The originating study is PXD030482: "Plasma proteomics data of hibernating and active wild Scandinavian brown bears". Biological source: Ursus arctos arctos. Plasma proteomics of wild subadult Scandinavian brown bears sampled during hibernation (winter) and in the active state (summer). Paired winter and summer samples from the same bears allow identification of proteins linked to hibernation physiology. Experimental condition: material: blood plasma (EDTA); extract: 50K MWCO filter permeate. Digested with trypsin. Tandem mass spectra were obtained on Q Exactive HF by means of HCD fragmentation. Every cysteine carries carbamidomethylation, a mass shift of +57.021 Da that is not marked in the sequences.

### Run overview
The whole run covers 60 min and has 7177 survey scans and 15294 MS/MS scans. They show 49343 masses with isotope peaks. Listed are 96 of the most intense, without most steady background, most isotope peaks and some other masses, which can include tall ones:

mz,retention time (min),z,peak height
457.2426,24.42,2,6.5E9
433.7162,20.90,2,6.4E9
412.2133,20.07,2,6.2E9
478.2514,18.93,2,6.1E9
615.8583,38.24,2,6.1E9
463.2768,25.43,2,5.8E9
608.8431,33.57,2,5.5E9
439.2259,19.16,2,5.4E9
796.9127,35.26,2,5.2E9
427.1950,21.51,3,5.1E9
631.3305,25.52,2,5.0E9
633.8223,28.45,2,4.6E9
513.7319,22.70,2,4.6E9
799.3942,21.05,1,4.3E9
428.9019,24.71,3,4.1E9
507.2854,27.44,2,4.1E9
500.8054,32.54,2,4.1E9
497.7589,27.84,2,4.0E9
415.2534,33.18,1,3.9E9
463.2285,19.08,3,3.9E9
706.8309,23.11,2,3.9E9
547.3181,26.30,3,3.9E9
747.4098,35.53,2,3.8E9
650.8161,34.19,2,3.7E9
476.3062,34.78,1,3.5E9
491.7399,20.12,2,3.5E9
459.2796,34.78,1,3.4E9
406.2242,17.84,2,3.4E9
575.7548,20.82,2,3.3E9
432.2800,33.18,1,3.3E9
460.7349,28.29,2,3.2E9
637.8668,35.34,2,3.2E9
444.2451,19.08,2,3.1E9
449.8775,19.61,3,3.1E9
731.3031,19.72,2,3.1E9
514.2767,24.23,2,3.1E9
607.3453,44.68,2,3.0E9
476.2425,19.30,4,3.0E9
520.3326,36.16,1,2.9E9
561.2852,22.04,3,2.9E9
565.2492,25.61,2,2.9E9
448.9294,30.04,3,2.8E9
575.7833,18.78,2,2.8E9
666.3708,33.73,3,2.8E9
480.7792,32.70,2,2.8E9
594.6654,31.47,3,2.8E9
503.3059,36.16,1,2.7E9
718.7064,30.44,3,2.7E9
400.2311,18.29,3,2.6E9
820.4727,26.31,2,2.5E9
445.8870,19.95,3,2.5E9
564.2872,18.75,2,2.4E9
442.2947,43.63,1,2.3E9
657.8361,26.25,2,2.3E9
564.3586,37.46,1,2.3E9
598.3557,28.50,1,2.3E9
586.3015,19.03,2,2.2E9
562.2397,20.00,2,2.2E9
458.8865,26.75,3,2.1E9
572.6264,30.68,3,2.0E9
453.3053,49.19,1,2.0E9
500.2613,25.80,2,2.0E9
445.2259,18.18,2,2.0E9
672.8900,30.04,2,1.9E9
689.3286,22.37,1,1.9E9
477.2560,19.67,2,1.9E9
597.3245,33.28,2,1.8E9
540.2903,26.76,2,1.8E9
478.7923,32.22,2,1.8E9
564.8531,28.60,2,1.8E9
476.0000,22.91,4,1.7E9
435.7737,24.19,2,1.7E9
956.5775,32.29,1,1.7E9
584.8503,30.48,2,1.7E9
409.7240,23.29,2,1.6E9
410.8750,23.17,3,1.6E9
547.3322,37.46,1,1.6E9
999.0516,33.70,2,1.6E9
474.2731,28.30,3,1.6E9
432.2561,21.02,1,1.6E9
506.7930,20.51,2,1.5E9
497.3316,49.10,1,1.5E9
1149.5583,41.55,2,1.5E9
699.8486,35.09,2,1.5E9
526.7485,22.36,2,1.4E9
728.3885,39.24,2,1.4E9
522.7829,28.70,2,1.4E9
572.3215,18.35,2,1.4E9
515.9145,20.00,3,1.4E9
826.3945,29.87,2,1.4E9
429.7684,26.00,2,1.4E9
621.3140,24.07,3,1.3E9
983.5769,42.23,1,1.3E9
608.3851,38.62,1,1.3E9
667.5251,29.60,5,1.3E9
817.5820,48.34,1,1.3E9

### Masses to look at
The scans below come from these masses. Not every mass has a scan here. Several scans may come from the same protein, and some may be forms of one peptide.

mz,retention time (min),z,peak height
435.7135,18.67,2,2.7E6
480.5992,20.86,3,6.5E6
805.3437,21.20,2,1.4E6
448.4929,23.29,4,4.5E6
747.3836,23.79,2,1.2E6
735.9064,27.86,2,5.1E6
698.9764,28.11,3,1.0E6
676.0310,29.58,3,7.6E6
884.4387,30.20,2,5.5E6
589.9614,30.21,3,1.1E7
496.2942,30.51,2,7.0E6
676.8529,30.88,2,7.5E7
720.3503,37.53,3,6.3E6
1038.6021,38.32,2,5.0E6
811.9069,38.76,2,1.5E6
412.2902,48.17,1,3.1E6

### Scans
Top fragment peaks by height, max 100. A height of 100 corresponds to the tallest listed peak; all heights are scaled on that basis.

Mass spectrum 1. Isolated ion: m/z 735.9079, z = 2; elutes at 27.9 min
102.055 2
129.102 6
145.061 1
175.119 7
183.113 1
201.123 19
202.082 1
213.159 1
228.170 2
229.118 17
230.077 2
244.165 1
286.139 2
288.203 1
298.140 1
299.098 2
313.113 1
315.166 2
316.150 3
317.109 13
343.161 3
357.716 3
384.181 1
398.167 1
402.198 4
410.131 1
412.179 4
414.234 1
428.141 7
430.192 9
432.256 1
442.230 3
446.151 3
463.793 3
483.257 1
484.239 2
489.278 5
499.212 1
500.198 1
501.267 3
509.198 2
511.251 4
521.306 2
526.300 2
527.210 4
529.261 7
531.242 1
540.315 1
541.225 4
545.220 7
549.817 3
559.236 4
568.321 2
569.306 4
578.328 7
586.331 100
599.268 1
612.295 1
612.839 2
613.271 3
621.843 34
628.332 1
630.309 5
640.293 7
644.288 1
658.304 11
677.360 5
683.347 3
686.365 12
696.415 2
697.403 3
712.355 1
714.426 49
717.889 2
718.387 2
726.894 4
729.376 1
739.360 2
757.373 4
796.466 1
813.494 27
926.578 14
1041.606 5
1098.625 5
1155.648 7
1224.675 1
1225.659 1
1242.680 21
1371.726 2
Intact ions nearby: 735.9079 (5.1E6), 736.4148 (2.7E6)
Potential peptides:
- VESGGDLVKPGGSLR [0.90]
Matched peaks: 175.12 is y1, 288.20 is y2, 432.26 is y4, 489.28 is y5, 586.33 is y6, 714.43 is y7, 357.72 is y7++, 813.49 is y8, 926.58 is y9, 463.79 is y9++, 1041.61 is y10, 521.31 is y10++, 1098.63 is y11, 549.82 is y11++, 1155.65 is y12, 578.33 is y12++, 1242.68 is y13, 621.84 is y13++, 1371.73 is y14, 686.37 is y14++, 229.12 is b2, 316.15 is b3, 430.19 is b5, 545.22 is b6, 658.30 is b7, 757.37 is b8, 568.32 is y6-H2O, 569.31 is y6-NH3, 696.42 is y7-H2O, 697.40 is y7-NH3, 796.47 is y8-NH3, 1224.68 is y13-H2O, 1225.66 is y13-NH3, 612.84 is y13-H2O++, 677.36 is y14-H2O++, 298.14 is b3-H2O, 412.18 is b5-H2O, 527.21 is b6-H2O, 640.29 is b7-H2O, 739.36 is b8-H2O, 201.12 is a2, 402.20 is a5, 630.31 is a7, 729.38 is a8, 726.89 is prec-H2O++, 145.06 is internal-SG, 202.08 is internal-SGG, 213.16 is internal-LV, 228.17 is internal-VK, 230.08 is internal-GGD, 286.14 is internal-GDL, 315.17 is internal-GGSL, 317.11 is internal-SGGD, 343.16 is internal-GGDL, 102.06 is Imm-E

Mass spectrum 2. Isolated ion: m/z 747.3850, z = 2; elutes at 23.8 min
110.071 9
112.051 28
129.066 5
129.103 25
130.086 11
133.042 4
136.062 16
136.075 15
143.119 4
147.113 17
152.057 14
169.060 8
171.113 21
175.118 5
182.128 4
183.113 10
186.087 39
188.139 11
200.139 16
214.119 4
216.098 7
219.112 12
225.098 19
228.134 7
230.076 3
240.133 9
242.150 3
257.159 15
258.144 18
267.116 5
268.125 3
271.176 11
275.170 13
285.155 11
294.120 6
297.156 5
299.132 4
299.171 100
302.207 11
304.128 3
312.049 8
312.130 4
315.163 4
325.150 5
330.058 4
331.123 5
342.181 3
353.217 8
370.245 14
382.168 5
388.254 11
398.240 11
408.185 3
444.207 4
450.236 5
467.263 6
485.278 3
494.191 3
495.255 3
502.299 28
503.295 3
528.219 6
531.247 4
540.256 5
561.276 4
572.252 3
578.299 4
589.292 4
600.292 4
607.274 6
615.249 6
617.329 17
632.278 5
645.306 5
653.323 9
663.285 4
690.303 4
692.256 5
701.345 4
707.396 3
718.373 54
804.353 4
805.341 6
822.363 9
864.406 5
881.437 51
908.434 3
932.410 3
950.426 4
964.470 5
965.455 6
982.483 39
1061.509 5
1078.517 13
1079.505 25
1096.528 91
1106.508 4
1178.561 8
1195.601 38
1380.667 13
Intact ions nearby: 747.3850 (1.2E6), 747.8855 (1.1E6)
Potential peptides:
- IGQVNTYTDNLQK [0.99]
Matched peaks: 147.11 is y1, 275.17 is y2, 388.25 is y3, 502.30 is y4, 617.33 is y5, 718.37 is y6, 881.44 is y7, 982.48 is y8, 1096.53 is y9, 1195.60 is y10, 1380.67 is y12, 171.11 is b2, 299.17 is b3, 398.24 is b4, 1106.51 is b10, 129.10 is y1-H2O, 130.09 is y1-NH3, 257.16 is y2-H2O, 258.14 is y2-NH3, 370.25 is y3-H2O, 701.35 is y6-NH3, 864.41 is y7-NH3, 964.47 is y8-H2O, 965.46 is y8-NH3, 1078.52 is y9-H2O, 1079.51 is y9-NH3, 540.26 is y9-NH3++, 1178.56 is y10-NH3, 589.29 is y10-H2O++, 653.32 is y11-H2O++, 495.26 is b5-NH3, 143.12 is a2, 271.18 is a3, 186.09 is internal-GQ, 200.14 is internal-QV-CO, 214.12 is internal-VN, 216.10 is internal-NT, 228.13 is internal-QV, 230.08 is internal-DN, 242.15 is internal-LQ, 285.16 is internal-GQV, 331.12 is internal-TDN, 444.21 is internal-TDNL, 494.19 is internal-YTDN, 136.08 is Imm-Y

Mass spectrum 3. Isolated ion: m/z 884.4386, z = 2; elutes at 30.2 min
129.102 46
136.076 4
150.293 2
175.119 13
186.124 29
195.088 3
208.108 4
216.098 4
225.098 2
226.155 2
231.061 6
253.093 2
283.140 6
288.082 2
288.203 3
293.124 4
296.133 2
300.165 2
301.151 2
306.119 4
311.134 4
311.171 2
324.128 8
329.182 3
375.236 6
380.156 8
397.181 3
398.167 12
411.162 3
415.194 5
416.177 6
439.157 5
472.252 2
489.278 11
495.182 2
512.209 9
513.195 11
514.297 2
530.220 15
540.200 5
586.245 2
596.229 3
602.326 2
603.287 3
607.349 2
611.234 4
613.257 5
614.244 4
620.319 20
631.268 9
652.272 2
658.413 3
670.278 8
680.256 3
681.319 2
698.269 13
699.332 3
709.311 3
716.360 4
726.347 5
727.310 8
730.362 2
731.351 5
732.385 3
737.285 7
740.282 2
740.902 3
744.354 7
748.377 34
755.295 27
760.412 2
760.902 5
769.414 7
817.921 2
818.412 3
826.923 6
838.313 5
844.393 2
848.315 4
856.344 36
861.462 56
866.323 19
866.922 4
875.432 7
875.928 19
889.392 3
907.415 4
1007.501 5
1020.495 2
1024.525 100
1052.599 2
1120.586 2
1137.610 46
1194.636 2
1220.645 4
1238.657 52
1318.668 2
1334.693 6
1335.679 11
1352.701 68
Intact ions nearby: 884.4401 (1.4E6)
Potential peptides:
- DN(deam)GKNTLYLQMNSLR [0.99]
Matched peaks: 175.12 is y1, 288.20 is y2, 375.24 is y3, 489.28 is y4, 620.32 is y5, 748.38 is y6, 861.46 is y7, 1024.53 is y8, 1137.61 is y9, 1238.66 is y10, 1352.70 is y11, 740.90 is y12++, 769.41 is y13++, 826.92 is y14++, 231.06 is b2, 288.08 is b3, 416.18 is b4, 530.22 is b5, 631.27 is b6, 744.35 is b7, 907.42 is b8, 1020.50 is b9, 472.25 is y4-NH3, 603.29 is y5-NH3, 730.36 is y6-H2O, 731.35 is y6-NH3, 1007.50 is y8-NH3, 1120.59 is y9-NH3, 1220.65 is y10-H2O, 1334.69 is y11-H2O, 1335.68 is y11-NH3, 732.39 is y12-NH3++, 760.41 is y13-H2O++, 760.90 is y13-NH3++, 817.92 is y14-H2O++, 818.41 is y14-NH3++, 398.17 is b4-H2O, 512.21 is b5-H2O, 513.20 is b5-NH3, 613.26 is b6-H2O, 614.24 is b6-NH3, 726.35 is b7-H2O, 716.36 is a7, 875.43 is prec-H2O++, 875.93 is prec-NH3++, 186.12 is internal-GK, 216.10 is internal-NT, 300.17 is internal-GKN, 301.15 is internal-N(deam)GK, 311.17 is internal-NTL-H2O, 329.18 is internal-NTL, 415.19 is internal-N(deam)GKN, 136.08 is Imm-Y

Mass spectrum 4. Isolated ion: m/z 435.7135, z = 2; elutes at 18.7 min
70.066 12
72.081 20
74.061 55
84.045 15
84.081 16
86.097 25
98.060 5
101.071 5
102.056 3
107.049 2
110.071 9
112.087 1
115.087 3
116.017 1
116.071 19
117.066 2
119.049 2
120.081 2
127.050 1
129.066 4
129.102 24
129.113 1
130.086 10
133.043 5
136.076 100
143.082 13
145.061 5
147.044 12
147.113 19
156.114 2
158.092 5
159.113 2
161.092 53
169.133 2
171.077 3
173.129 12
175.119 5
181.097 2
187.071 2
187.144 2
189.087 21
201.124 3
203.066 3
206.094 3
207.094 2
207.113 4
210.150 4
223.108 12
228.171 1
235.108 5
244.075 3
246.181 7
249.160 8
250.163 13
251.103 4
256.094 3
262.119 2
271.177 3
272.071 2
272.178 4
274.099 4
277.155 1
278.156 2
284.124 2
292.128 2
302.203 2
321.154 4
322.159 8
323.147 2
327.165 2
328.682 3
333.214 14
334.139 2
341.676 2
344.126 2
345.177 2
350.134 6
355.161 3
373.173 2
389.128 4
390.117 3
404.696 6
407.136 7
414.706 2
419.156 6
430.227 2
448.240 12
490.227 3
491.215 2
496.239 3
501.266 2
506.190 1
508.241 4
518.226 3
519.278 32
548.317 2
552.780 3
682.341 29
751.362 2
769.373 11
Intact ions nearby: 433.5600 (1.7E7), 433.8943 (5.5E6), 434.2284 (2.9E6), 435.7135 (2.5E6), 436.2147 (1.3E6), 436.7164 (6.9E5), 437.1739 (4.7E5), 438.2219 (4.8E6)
Potential peptides:
- TSYADSVK [0.99]
Matched peaks: 147.11 is y1, 246.18 is y2, 333.21 is y3, 448.24 is y4, 519.28 is y5, 682.34 is y6, 341.68 is y6++, 769.37 is y7, 189.09 is b2, 129.10 is y1-H2O, 130.09 is y1-NH3, 228.17 is y2-H2O, 430.23 is y4-H2O, 501.27 is y5-H2O, 751.36 is y7-H2O, 171.08 is b2-H2O, 334.14 is b3-H2O, 74.06 is a1, 161.09 is a2, 187.07 is internal-AD, 203.07 is internal-DS, 207.11 is internal-YA-CO, 223.11 is internal-SY-CO, 235.11 is internal-YA, 251.10 is internal-SY, 350.13 is internal-YAD, 373.17 is internal-ADSV, 72.08 is Imm-V, 84.08 is Imm-K-NH3, 136.08 is Imm-Y

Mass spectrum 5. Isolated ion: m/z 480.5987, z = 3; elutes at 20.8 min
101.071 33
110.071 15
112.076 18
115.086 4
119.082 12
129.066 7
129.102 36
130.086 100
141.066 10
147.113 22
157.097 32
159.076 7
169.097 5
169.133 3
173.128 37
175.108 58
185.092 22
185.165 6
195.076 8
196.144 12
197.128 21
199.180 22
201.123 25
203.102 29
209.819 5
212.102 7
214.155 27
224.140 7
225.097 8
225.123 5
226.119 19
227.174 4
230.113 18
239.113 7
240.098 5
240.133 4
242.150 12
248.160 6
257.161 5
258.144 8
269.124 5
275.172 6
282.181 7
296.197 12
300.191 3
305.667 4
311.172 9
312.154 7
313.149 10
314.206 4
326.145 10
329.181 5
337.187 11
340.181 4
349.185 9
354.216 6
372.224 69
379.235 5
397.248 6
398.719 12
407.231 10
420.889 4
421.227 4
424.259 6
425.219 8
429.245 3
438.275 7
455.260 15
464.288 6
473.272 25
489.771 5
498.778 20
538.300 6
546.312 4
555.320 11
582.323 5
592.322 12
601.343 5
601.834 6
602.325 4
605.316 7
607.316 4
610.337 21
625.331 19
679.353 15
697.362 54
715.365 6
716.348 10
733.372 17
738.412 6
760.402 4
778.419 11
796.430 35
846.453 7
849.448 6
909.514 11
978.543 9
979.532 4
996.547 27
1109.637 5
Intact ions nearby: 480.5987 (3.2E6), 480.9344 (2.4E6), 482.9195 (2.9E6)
Potential peptides:
- TTQLSLVSHTPQK [0.99]
Matched peaks: 147.11 is y1, 275.17 is y2, 372.22 is y3, 473.27 is y4, 610.34 is y5, 305.67 is y5++, 697.36 is y6, 349.19 is y6++, 796.43 is y7, 398.72 is y7++, 909.51 is y8, 455.26 is y8++, 996.55 is y9, 498.78 is y9++, 1109.64 is y10, 555.32 is y10++, 203.10 is b2, 129.10 is y1-H2O, 130.09 is y1-NH3, 257.16 is y2-H2O, 258.14 is y2-NH3, 354.22 is y3-H2O, 592.32 is y5-H2O, 679.35 is y6-H2O, 340.18 is y6-H2O++, 778.42 is y7-H2O, 978.54 is y9-H2O, 489.77 is y9-H2O++, 546.31 is y10-H2O++, 185.09 is b2-H2O, 313.15 is b3-H2O, 175.11 is a2, 173.13 is internal-LS-CO, 201.12 is internal-LS, 212.10 is internal-TQ-H2O, 214.16 is internal-QL-CO, 225.10 is internal-SH, 226.12 is internal-PQ, 230.11 is internal-TQ, 239.11 is internal-HT, 242.15 is internal-QL, 282.18 is internal-SLV-H2O, 296.20 is internal-LSL-H2O, 300.19 is internal-SLV, 311.17 is internal-QLS-H2O, 314.21 is internal-LSL, 326.15 is internal-SHT, 329.18 is internal-QLS, 101.07 is Imm-Q, 110.07 is Imm-H

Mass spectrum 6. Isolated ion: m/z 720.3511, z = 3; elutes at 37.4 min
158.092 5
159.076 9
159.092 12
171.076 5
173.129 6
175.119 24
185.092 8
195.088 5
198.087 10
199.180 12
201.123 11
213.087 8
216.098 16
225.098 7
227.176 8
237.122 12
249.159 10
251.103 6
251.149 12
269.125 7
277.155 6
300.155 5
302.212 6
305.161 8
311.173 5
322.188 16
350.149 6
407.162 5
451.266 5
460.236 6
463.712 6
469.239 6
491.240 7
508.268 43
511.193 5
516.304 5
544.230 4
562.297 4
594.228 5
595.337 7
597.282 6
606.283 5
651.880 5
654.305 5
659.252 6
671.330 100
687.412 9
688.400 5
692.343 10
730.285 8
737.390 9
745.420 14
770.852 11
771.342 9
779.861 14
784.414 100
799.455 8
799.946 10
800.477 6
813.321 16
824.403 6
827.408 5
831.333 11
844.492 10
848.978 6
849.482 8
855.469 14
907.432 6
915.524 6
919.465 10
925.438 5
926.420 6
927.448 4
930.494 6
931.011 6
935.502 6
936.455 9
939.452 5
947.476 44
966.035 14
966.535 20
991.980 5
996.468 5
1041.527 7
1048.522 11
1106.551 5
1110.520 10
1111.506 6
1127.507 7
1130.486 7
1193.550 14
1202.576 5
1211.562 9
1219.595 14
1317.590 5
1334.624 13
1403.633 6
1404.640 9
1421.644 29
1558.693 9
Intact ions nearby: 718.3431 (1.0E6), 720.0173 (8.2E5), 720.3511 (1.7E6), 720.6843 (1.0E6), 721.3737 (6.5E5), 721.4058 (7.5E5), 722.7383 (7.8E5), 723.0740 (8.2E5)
Potential peptides:
- ASQSLLHSN(deam)GNTYLYWFR at M+1 [0.90]
Matched peaks: 175.12 is y1, 322.19 is y2, 508.27 is y3, 671.33 is y4, 784.41 is y5, 947.48 is y6, 1048.52 is y7, 1219.60 is y9, 1334.62 is y10, 1421.64 is y11, 1558.69 is y12, 779.86 is y12++, 936.46 is y15++, 159.08 is b2, 737.39 is b7, 939.45 is b9, 996.47 is b10, 1110.52 is b11, 1211.56 is b12, 606.28 is b12++, 158.09 is y1-NH3, 305.16 is y2-NH3, 491.24 is y3-NH3, 654.31 is y4-NH3, 1202.58 is y9-NH3, 1317.59 is y10-NH3, 1403.63 is y11-H2O, 770.85 is y12-H2O++, 771.34 is y12-NH3++, 927.45 is y15-H2O++, 991.98 is y16-NH3++, 269.13 is b3-H2O, 469.24 is b5-H2O, 1193.55 is b12-H2O, 597.28 is b12-H2O++, 173.13 is internal-SL-CO, 198.09 is internal-SQ-H2O, 199.18 is internal-LL-CO, 201.12 is internal-SL, 216.10 is internal-SQ, 225.10 is internal-HS, 227.18 is internal-LL, 249.16 is internal-YL-CO, 251.15 is internal-LH, 277.16 is internal-YL, 350.15 is internal-YW, 451.27 is internal-SLLH, 159.09 is Imm-W, 1404.64 is y11-H2O isotope

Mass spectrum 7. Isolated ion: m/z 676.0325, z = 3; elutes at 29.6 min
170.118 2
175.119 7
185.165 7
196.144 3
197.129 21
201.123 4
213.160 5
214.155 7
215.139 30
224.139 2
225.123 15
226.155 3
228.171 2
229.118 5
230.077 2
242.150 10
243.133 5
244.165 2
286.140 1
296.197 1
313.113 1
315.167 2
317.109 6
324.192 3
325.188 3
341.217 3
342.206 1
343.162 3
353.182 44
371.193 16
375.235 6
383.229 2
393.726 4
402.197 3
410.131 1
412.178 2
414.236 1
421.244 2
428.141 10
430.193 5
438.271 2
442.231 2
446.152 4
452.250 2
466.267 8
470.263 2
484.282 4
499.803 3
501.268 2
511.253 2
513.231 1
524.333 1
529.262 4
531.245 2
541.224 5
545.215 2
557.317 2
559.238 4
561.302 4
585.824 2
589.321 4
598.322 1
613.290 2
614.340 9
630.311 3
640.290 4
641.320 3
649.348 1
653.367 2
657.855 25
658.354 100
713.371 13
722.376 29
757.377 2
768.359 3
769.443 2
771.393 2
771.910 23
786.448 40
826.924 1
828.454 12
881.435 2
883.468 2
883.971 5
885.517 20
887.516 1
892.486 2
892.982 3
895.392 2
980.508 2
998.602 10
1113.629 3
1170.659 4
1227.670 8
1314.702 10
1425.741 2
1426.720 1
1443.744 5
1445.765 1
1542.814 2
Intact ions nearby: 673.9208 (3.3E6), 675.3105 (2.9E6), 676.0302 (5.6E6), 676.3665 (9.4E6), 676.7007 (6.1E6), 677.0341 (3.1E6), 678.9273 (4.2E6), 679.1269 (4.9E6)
Potential peptides:
- E(me)VQLVESEGDLVKPGGSLR [0.40]
Matched peaks: 175.12 is y1, 375.24 is y3, 1227.67 is y12, 614.34 is y12++, 1314.70 is y13, 657.86 is y13++, 1443.74 is y14, 722.38 is y14++, 1542.81 is y15, 771.91 is y15++, 828.45 is y16++, 892.49 is y17++, 243.13 is b2, 371.19 is b3, 484.28 is b4, 649.35 is y13-NH3++, 1425.74 is y14-H2O, 1426.72 is y14-NH3, 713.37 is y14-H2O++, 883.97 is y17-NH3++, 225.12 is b2-H2O, 353.18 is b3-H2O, 466.27 is b4-H2O, 215.14 is a2, 185.17 is internal-LV-CO, 201.12 is internal-SL, 213.16 is internal-LV, 214.16 is internal-QL-CO, 226.16 is internal-KP, 228.17 is internal-VK, 229.12 is internal-VE, 242.15 is internal-QL, 286.14 is internal-GDL, 315.17 is internal-GGSL, 324.19 is internal-LVE-H2O, 341.22 is internal-VQL, 342.21 is internal-LVE, 470.26 is internal-QLVE, 892.98 is y17++ isotope

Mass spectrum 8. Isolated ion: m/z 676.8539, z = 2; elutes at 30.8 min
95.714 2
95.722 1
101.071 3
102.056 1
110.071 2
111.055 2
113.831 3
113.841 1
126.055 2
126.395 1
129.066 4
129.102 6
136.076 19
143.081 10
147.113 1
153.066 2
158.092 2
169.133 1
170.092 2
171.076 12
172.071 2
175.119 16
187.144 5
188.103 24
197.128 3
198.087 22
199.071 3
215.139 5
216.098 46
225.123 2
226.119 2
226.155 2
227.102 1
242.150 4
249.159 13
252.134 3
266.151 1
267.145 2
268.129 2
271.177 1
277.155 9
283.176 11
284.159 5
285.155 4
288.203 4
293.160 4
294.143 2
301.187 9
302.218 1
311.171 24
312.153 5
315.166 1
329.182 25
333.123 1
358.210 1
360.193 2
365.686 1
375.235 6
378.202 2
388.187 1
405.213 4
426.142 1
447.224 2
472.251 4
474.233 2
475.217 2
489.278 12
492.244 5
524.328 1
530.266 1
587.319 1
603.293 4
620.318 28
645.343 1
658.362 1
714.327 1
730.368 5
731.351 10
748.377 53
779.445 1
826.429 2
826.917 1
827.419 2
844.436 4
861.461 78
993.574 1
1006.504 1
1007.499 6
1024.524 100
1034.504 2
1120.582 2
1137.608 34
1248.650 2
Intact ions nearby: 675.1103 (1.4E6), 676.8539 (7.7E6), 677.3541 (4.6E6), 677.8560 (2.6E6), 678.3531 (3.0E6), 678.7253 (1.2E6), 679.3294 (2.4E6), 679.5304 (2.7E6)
Relative to scan 3, this peptide measures about 415.17 Da lighter. Recurring here: that scan's y2, y3, y4, y5, y6, y7, y8 and y9. Shifted by that mass: that scan's b6 to 216.10 (b2 here), b7 to 329.18 (b3 here), b8 to 492.24 (b4 here).
Potential peptides:
- NTLYLQMNSLR [0.99]
Matched peaks: 175.12 is y1, 288.20 is y2, 375.24 is y3, 489.28 is y4, 620.32 is y5, 748.38 is y6, 861.46 is y7, 1024.52 is y8, 1137.61 is y9, 216.10 is b2, 329.18 is b3, 492.24 is b4, 158.09 is y1-NH3, 271.18 is y2-NH3, 358.21 is y3-NH3, 472.25 is y4-NH3, 603.29 is y5-NH3, 730.37 is y6-H2O, 731.35 is y6-NH3, 365.69 is y6-H2O++, 844.44 is y7-NH3, 1007.50 is y8-NH3, 1120.58 is y9-NH3, 198.09 is b2-H2O, 199.07 is b2-NH3, 311.17 is b3-H2O, 312.15 is b3-NH3, 474.23 is b4-H2O, 475.22 is b4-NH3, 587.32 is b5-H2O, 188.10 is a2, 301.19 is a3, 187.14 is internal-TL-CO, 197.13 is internal-TL-H2O, 215.14 is internal-TL, 242.15 is internal-LQ, 249.16 is internal-LY-CO, 277.16 is internal-LY, 315.17 is internal-NSL, 333.12 is internal-MNS, 360.19 is internal-TLY-H2O, 378.20 is internal-TLY, 405.21 is internal-YLQ, 101.07 is Imm-Q, 136.08 is Imm-Y

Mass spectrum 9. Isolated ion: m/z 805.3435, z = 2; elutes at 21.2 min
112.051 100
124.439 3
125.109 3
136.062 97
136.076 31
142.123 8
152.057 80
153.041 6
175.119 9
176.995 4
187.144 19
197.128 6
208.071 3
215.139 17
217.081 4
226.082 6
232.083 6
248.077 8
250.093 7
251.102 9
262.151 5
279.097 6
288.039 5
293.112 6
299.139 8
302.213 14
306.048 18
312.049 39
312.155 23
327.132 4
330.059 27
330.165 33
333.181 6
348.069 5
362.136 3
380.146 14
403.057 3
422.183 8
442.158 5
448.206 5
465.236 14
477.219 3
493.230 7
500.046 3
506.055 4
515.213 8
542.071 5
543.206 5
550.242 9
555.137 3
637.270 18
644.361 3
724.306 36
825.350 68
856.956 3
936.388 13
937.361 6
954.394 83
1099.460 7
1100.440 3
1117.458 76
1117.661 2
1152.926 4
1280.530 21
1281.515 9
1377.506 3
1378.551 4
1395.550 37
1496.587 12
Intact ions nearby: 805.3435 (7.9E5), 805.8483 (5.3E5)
Potential peptides:
- ITDYYETSSQCSR [0.99]
Matched peaks: 175.12 is y1, 262.15 is y2, 422.18 is y3, 550.24 is y4, 637.27 is y5, 724.31 is y6, 825.35 is y7, 954.39 is y8, 1117.46 is y9, 1280.53 is y10, 1395.55 is y11, 1496.59 is y12, 215.14 is b2, 330.17 is b3, 493.23 is b4, 936.39 is y8-H2O, 937.36 is y8-NH3, 1099.46 is y9-H2O, 1100.44 is y9-NH3, 197.13 is b2-H2O, 312.16 is b3-H2O, 187.14 is a2, 465.24 is a4, 217.08 is internal-TD, 251.10 is internal-DY-CO, 279.10 is internal-DY, 293.11 is internal-YE, 299.14 is internal-YY-CO, 327.13 is internal-YY, 362.14 is internal-TDY-H2O, 380.15 is internal-TDY, 442.16 is internal-DYY, 543.21 is internal-TDYY, 136.08 is Imm-Y

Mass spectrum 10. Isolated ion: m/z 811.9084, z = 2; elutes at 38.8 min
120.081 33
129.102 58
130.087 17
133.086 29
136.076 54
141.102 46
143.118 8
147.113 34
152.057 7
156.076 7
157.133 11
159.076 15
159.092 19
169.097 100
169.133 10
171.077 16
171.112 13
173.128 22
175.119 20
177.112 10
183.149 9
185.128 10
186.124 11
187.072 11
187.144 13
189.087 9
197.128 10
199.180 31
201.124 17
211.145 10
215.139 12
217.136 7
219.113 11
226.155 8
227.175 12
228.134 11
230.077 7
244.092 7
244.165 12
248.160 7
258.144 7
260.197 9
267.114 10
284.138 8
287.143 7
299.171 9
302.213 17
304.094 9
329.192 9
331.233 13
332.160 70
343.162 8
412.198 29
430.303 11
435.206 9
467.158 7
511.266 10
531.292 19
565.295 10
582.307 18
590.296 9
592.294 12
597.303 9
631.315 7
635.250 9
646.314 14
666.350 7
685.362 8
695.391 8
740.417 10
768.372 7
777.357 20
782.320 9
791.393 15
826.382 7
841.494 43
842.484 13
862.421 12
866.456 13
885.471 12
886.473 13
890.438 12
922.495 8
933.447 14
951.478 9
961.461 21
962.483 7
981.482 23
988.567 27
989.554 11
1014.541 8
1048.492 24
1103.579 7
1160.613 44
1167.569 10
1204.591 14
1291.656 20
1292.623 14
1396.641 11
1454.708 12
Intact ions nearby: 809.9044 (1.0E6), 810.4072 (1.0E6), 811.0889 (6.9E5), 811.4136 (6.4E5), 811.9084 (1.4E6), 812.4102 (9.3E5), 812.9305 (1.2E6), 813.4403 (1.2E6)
Potential peptides:
- PAYMGDFPWQVAIK [0.99]
Matched peaks: 147.11 is y1, 260.20 is y2, 331.23 is y3, 430.30 is y4, 841.49 is y7, 988.57 is y8, 1103.58 is y9, 1160.61 is y10, 1291.66 is y11, 1454.71 is y12, 169.10 is b2, 332.16 is b3, 635.25 is b6, 782.32 is b7, 129.10 is y1-H2O, 130.09 is y1-NH3, 141.10 is a2, 299.17 is internal-QVA, 304.09 is internal-MGD, 412.20 is internal-PWQ, 467.16 is internal-YMGD, 511.27 is internal-PWQV, 582.31 is internal-PWQVA, 695.39 is internal-PWQVAI, 120.08 is Imm-F, 136.08 is Imm-Y, 159.09 is Imm-W

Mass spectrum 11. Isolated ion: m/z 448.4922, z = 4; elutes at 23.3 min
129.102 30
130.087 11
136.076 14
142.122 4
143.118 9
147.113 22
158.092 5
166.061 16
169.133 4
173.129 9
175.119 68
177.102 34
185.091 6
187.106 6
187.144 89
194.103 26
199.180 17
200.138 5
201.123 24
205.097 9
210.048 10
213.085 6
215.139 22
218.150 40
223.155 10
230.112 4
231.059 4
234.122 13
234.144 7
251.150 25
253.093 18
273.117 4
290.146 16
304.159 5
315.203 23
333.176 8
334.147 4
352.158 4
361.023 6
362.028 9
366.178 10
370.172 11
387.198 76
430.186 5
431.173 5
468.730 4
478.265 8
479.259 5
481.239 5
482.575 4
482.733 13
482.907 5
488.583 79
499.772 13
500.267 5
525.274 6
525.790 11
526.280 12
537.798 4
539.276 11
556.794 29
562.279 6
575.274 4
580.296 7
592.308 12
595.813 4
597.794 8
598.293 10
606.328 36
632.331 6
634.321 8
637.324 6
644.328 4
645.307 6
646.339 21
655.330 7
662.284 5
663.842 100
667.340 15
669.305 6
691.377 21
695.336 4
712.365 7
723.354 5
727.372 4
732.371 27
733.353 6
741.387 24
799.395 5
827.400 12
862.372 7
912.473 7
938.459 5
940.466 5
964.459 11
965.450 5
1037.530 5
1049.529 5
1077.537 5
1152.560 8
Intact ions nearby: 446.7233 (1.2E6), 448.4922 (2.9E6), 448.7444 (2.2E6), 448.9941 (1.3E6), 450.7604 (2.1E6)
Potential peptides:
- TLIHDVNTRPSGIPDR [0.75]
Matched peaks: 175.12 is y1, 290.15 is y2, 387.20 is y3, 194.10 is y3++, 741.39 is y7, 499.77 is y9++, 556.79 is y10++, 606.33 is y11++, 663.84 is y12++, 732.37 is y13++, 488.58 is y13+++, 526.28 is y14+++, 215.14 is b2, 525.79 is b9++, 646.34 is b12++, 158.09 is y1-NH3, 273.12 is y2-NH3, 370.17 is y3-NH3, 655.33 is y12-NH3++, 187.14 is a2, 185.09 is internal-PS, 213.09 is internal-PD, 223.16 is internal-IH-CO, 251.15 is internal-IH, 253.09 is internal-HD, 352.16 is internal-HDV, 366.18 is internal-IHD, 479.26 is internal-LIHD

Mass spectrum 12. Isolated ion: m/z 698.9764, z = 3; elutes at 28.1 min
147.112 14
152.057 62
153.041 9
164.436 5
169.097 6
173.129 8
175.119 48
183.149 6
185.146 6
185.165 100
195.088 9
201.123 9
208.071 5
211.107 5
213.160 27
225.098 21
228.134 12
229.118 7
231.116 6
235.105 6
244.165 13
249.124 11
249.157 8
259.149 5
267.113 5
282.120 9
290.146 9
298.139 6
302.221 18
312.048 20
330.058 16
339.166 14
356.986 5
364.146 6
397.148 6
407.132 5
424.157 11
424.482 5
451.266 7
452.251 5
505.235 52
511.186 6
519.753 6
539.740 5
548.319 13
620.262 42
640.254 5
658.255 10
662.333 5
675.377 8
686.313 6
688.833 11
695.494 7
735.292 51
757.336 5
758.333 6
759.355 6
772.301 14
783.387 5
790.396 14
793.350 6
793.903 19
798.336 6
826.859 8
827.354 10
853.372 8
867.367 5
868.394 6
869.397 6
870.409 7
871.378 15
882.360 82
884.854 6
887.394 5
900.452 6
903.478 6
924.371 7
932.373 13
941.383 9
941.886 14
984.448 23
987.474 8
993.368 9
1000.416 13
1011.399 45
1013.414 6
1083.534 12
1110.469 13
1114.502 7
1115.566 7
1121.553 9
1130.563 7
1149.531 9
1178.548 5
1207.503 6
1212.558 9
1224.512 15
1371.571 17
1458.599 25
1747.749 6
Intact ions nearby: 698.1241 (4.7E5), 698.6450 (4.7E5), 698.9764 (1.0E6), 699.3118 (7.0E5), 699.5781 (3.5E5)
Potential peptides:
- VINN(deam)GHSFNVEFDDSQDR at M+1 [0.75]
- VIN(deam)NGHSFNVEFDDSQDR at M+1 [0.15]
Matched peaks (best match): 175.12 is y1, 290.15 is y2, 505.24 is y4, 620.26 is y5, 735.29 is y6, 882.36 is y7, 1011.40 is y8, 1110.47 is y9, 1224.51 is y10, 1371.57 is y11, 1458.60 is y12, 798.34 is y13++, 941.38 is y16++, 213.16 is b2, 870.41 is b8, 984.45 is b9, 1212.56 is b11, 932.37 is y16-H2O++, 185.17 is a2, 195.09 is internal-GH, 201.12 is internal-VE-CO, 211.11 is internal-VE-H2O, 225.10 is internal-HS, 228.13 is internal-IN, 229.12 is internal-VE, 235.11 is internal-SF, 282.12 is internal-GHS, 397.15 is internal-N(deam)GHS, 424.16 is internal-NN(deam)GH, 941.89 is y16++ isotope

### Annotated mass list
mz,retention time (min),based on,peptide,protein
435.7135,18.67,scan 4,TSYADSVK,a variant or close relative of Ig-like domain-containing protein (A0A452Q8Q7)
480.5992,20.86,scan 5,TTQLSLVSHTPQK,CFI
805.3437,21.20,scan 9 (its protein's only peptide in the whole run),ITDYYETSSQCSR,Chemokine interleukin-8-like domain-containing protein (A0A452QK18) (rests on one peptide)
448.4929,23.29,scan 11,TLIHDVNTRPSGIPDR (uncertain),-
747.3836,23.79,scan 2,IGQVNTYTDNLQK,APOA4
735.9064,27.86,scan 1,VESGGDLVKPGGSLR,Ig-like domain-containing protein (A0A452Q8Q7)
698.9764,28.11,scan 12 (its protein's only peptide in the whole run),VINN(deam)GHSFNVEFDDSQDR at M+1 (uncertain),CA2 (rests on one peptide)
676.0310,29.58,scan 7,E(me)VQLVESEGDLVKPGGSLR (only a guess),"a variant or close relative of Ig-like domain-containing protein (A0A452Q8Q7), if the peptide is right"
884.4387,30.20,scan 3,DN(deam)GKNTLYLQMNSLR,Ig-like domain-containing protein (A0A452Q8Q7)
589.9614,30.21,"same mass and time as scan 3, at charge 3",DN(deam)GKNTLYLQMNSLR,Ig-like domain-containing protein (A0A452Q8Q7)
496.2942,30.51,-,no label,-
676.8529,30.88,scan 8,NTLYLQMNSLR,Ig-like domain-containing protein (A0A452Q8Q7)
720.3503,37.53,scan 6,ASQSLLHSN(deam)GNTYLYWFR at M+1,Ig-like domain-containing protein (A0A452TSB7)
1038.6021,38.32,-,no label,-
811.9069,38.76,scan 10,PAYMGDFPWQVAIK,CFI
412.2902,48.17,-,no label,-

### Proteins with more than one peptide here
- Scans 1, 3, 4 and 8: 4 peptides of Ig-like domain-containing protein (A0A452Q8Q7, Ursus americanus) or of its close relatives. Scan 7 may belong here too.
- Scans 5 and 10: 2 peptides of Complement factor I (CFI, A0A384BZQ7, Ursus maritimus). These scans cover residues 58-70 and 398-411 of its 635 residues.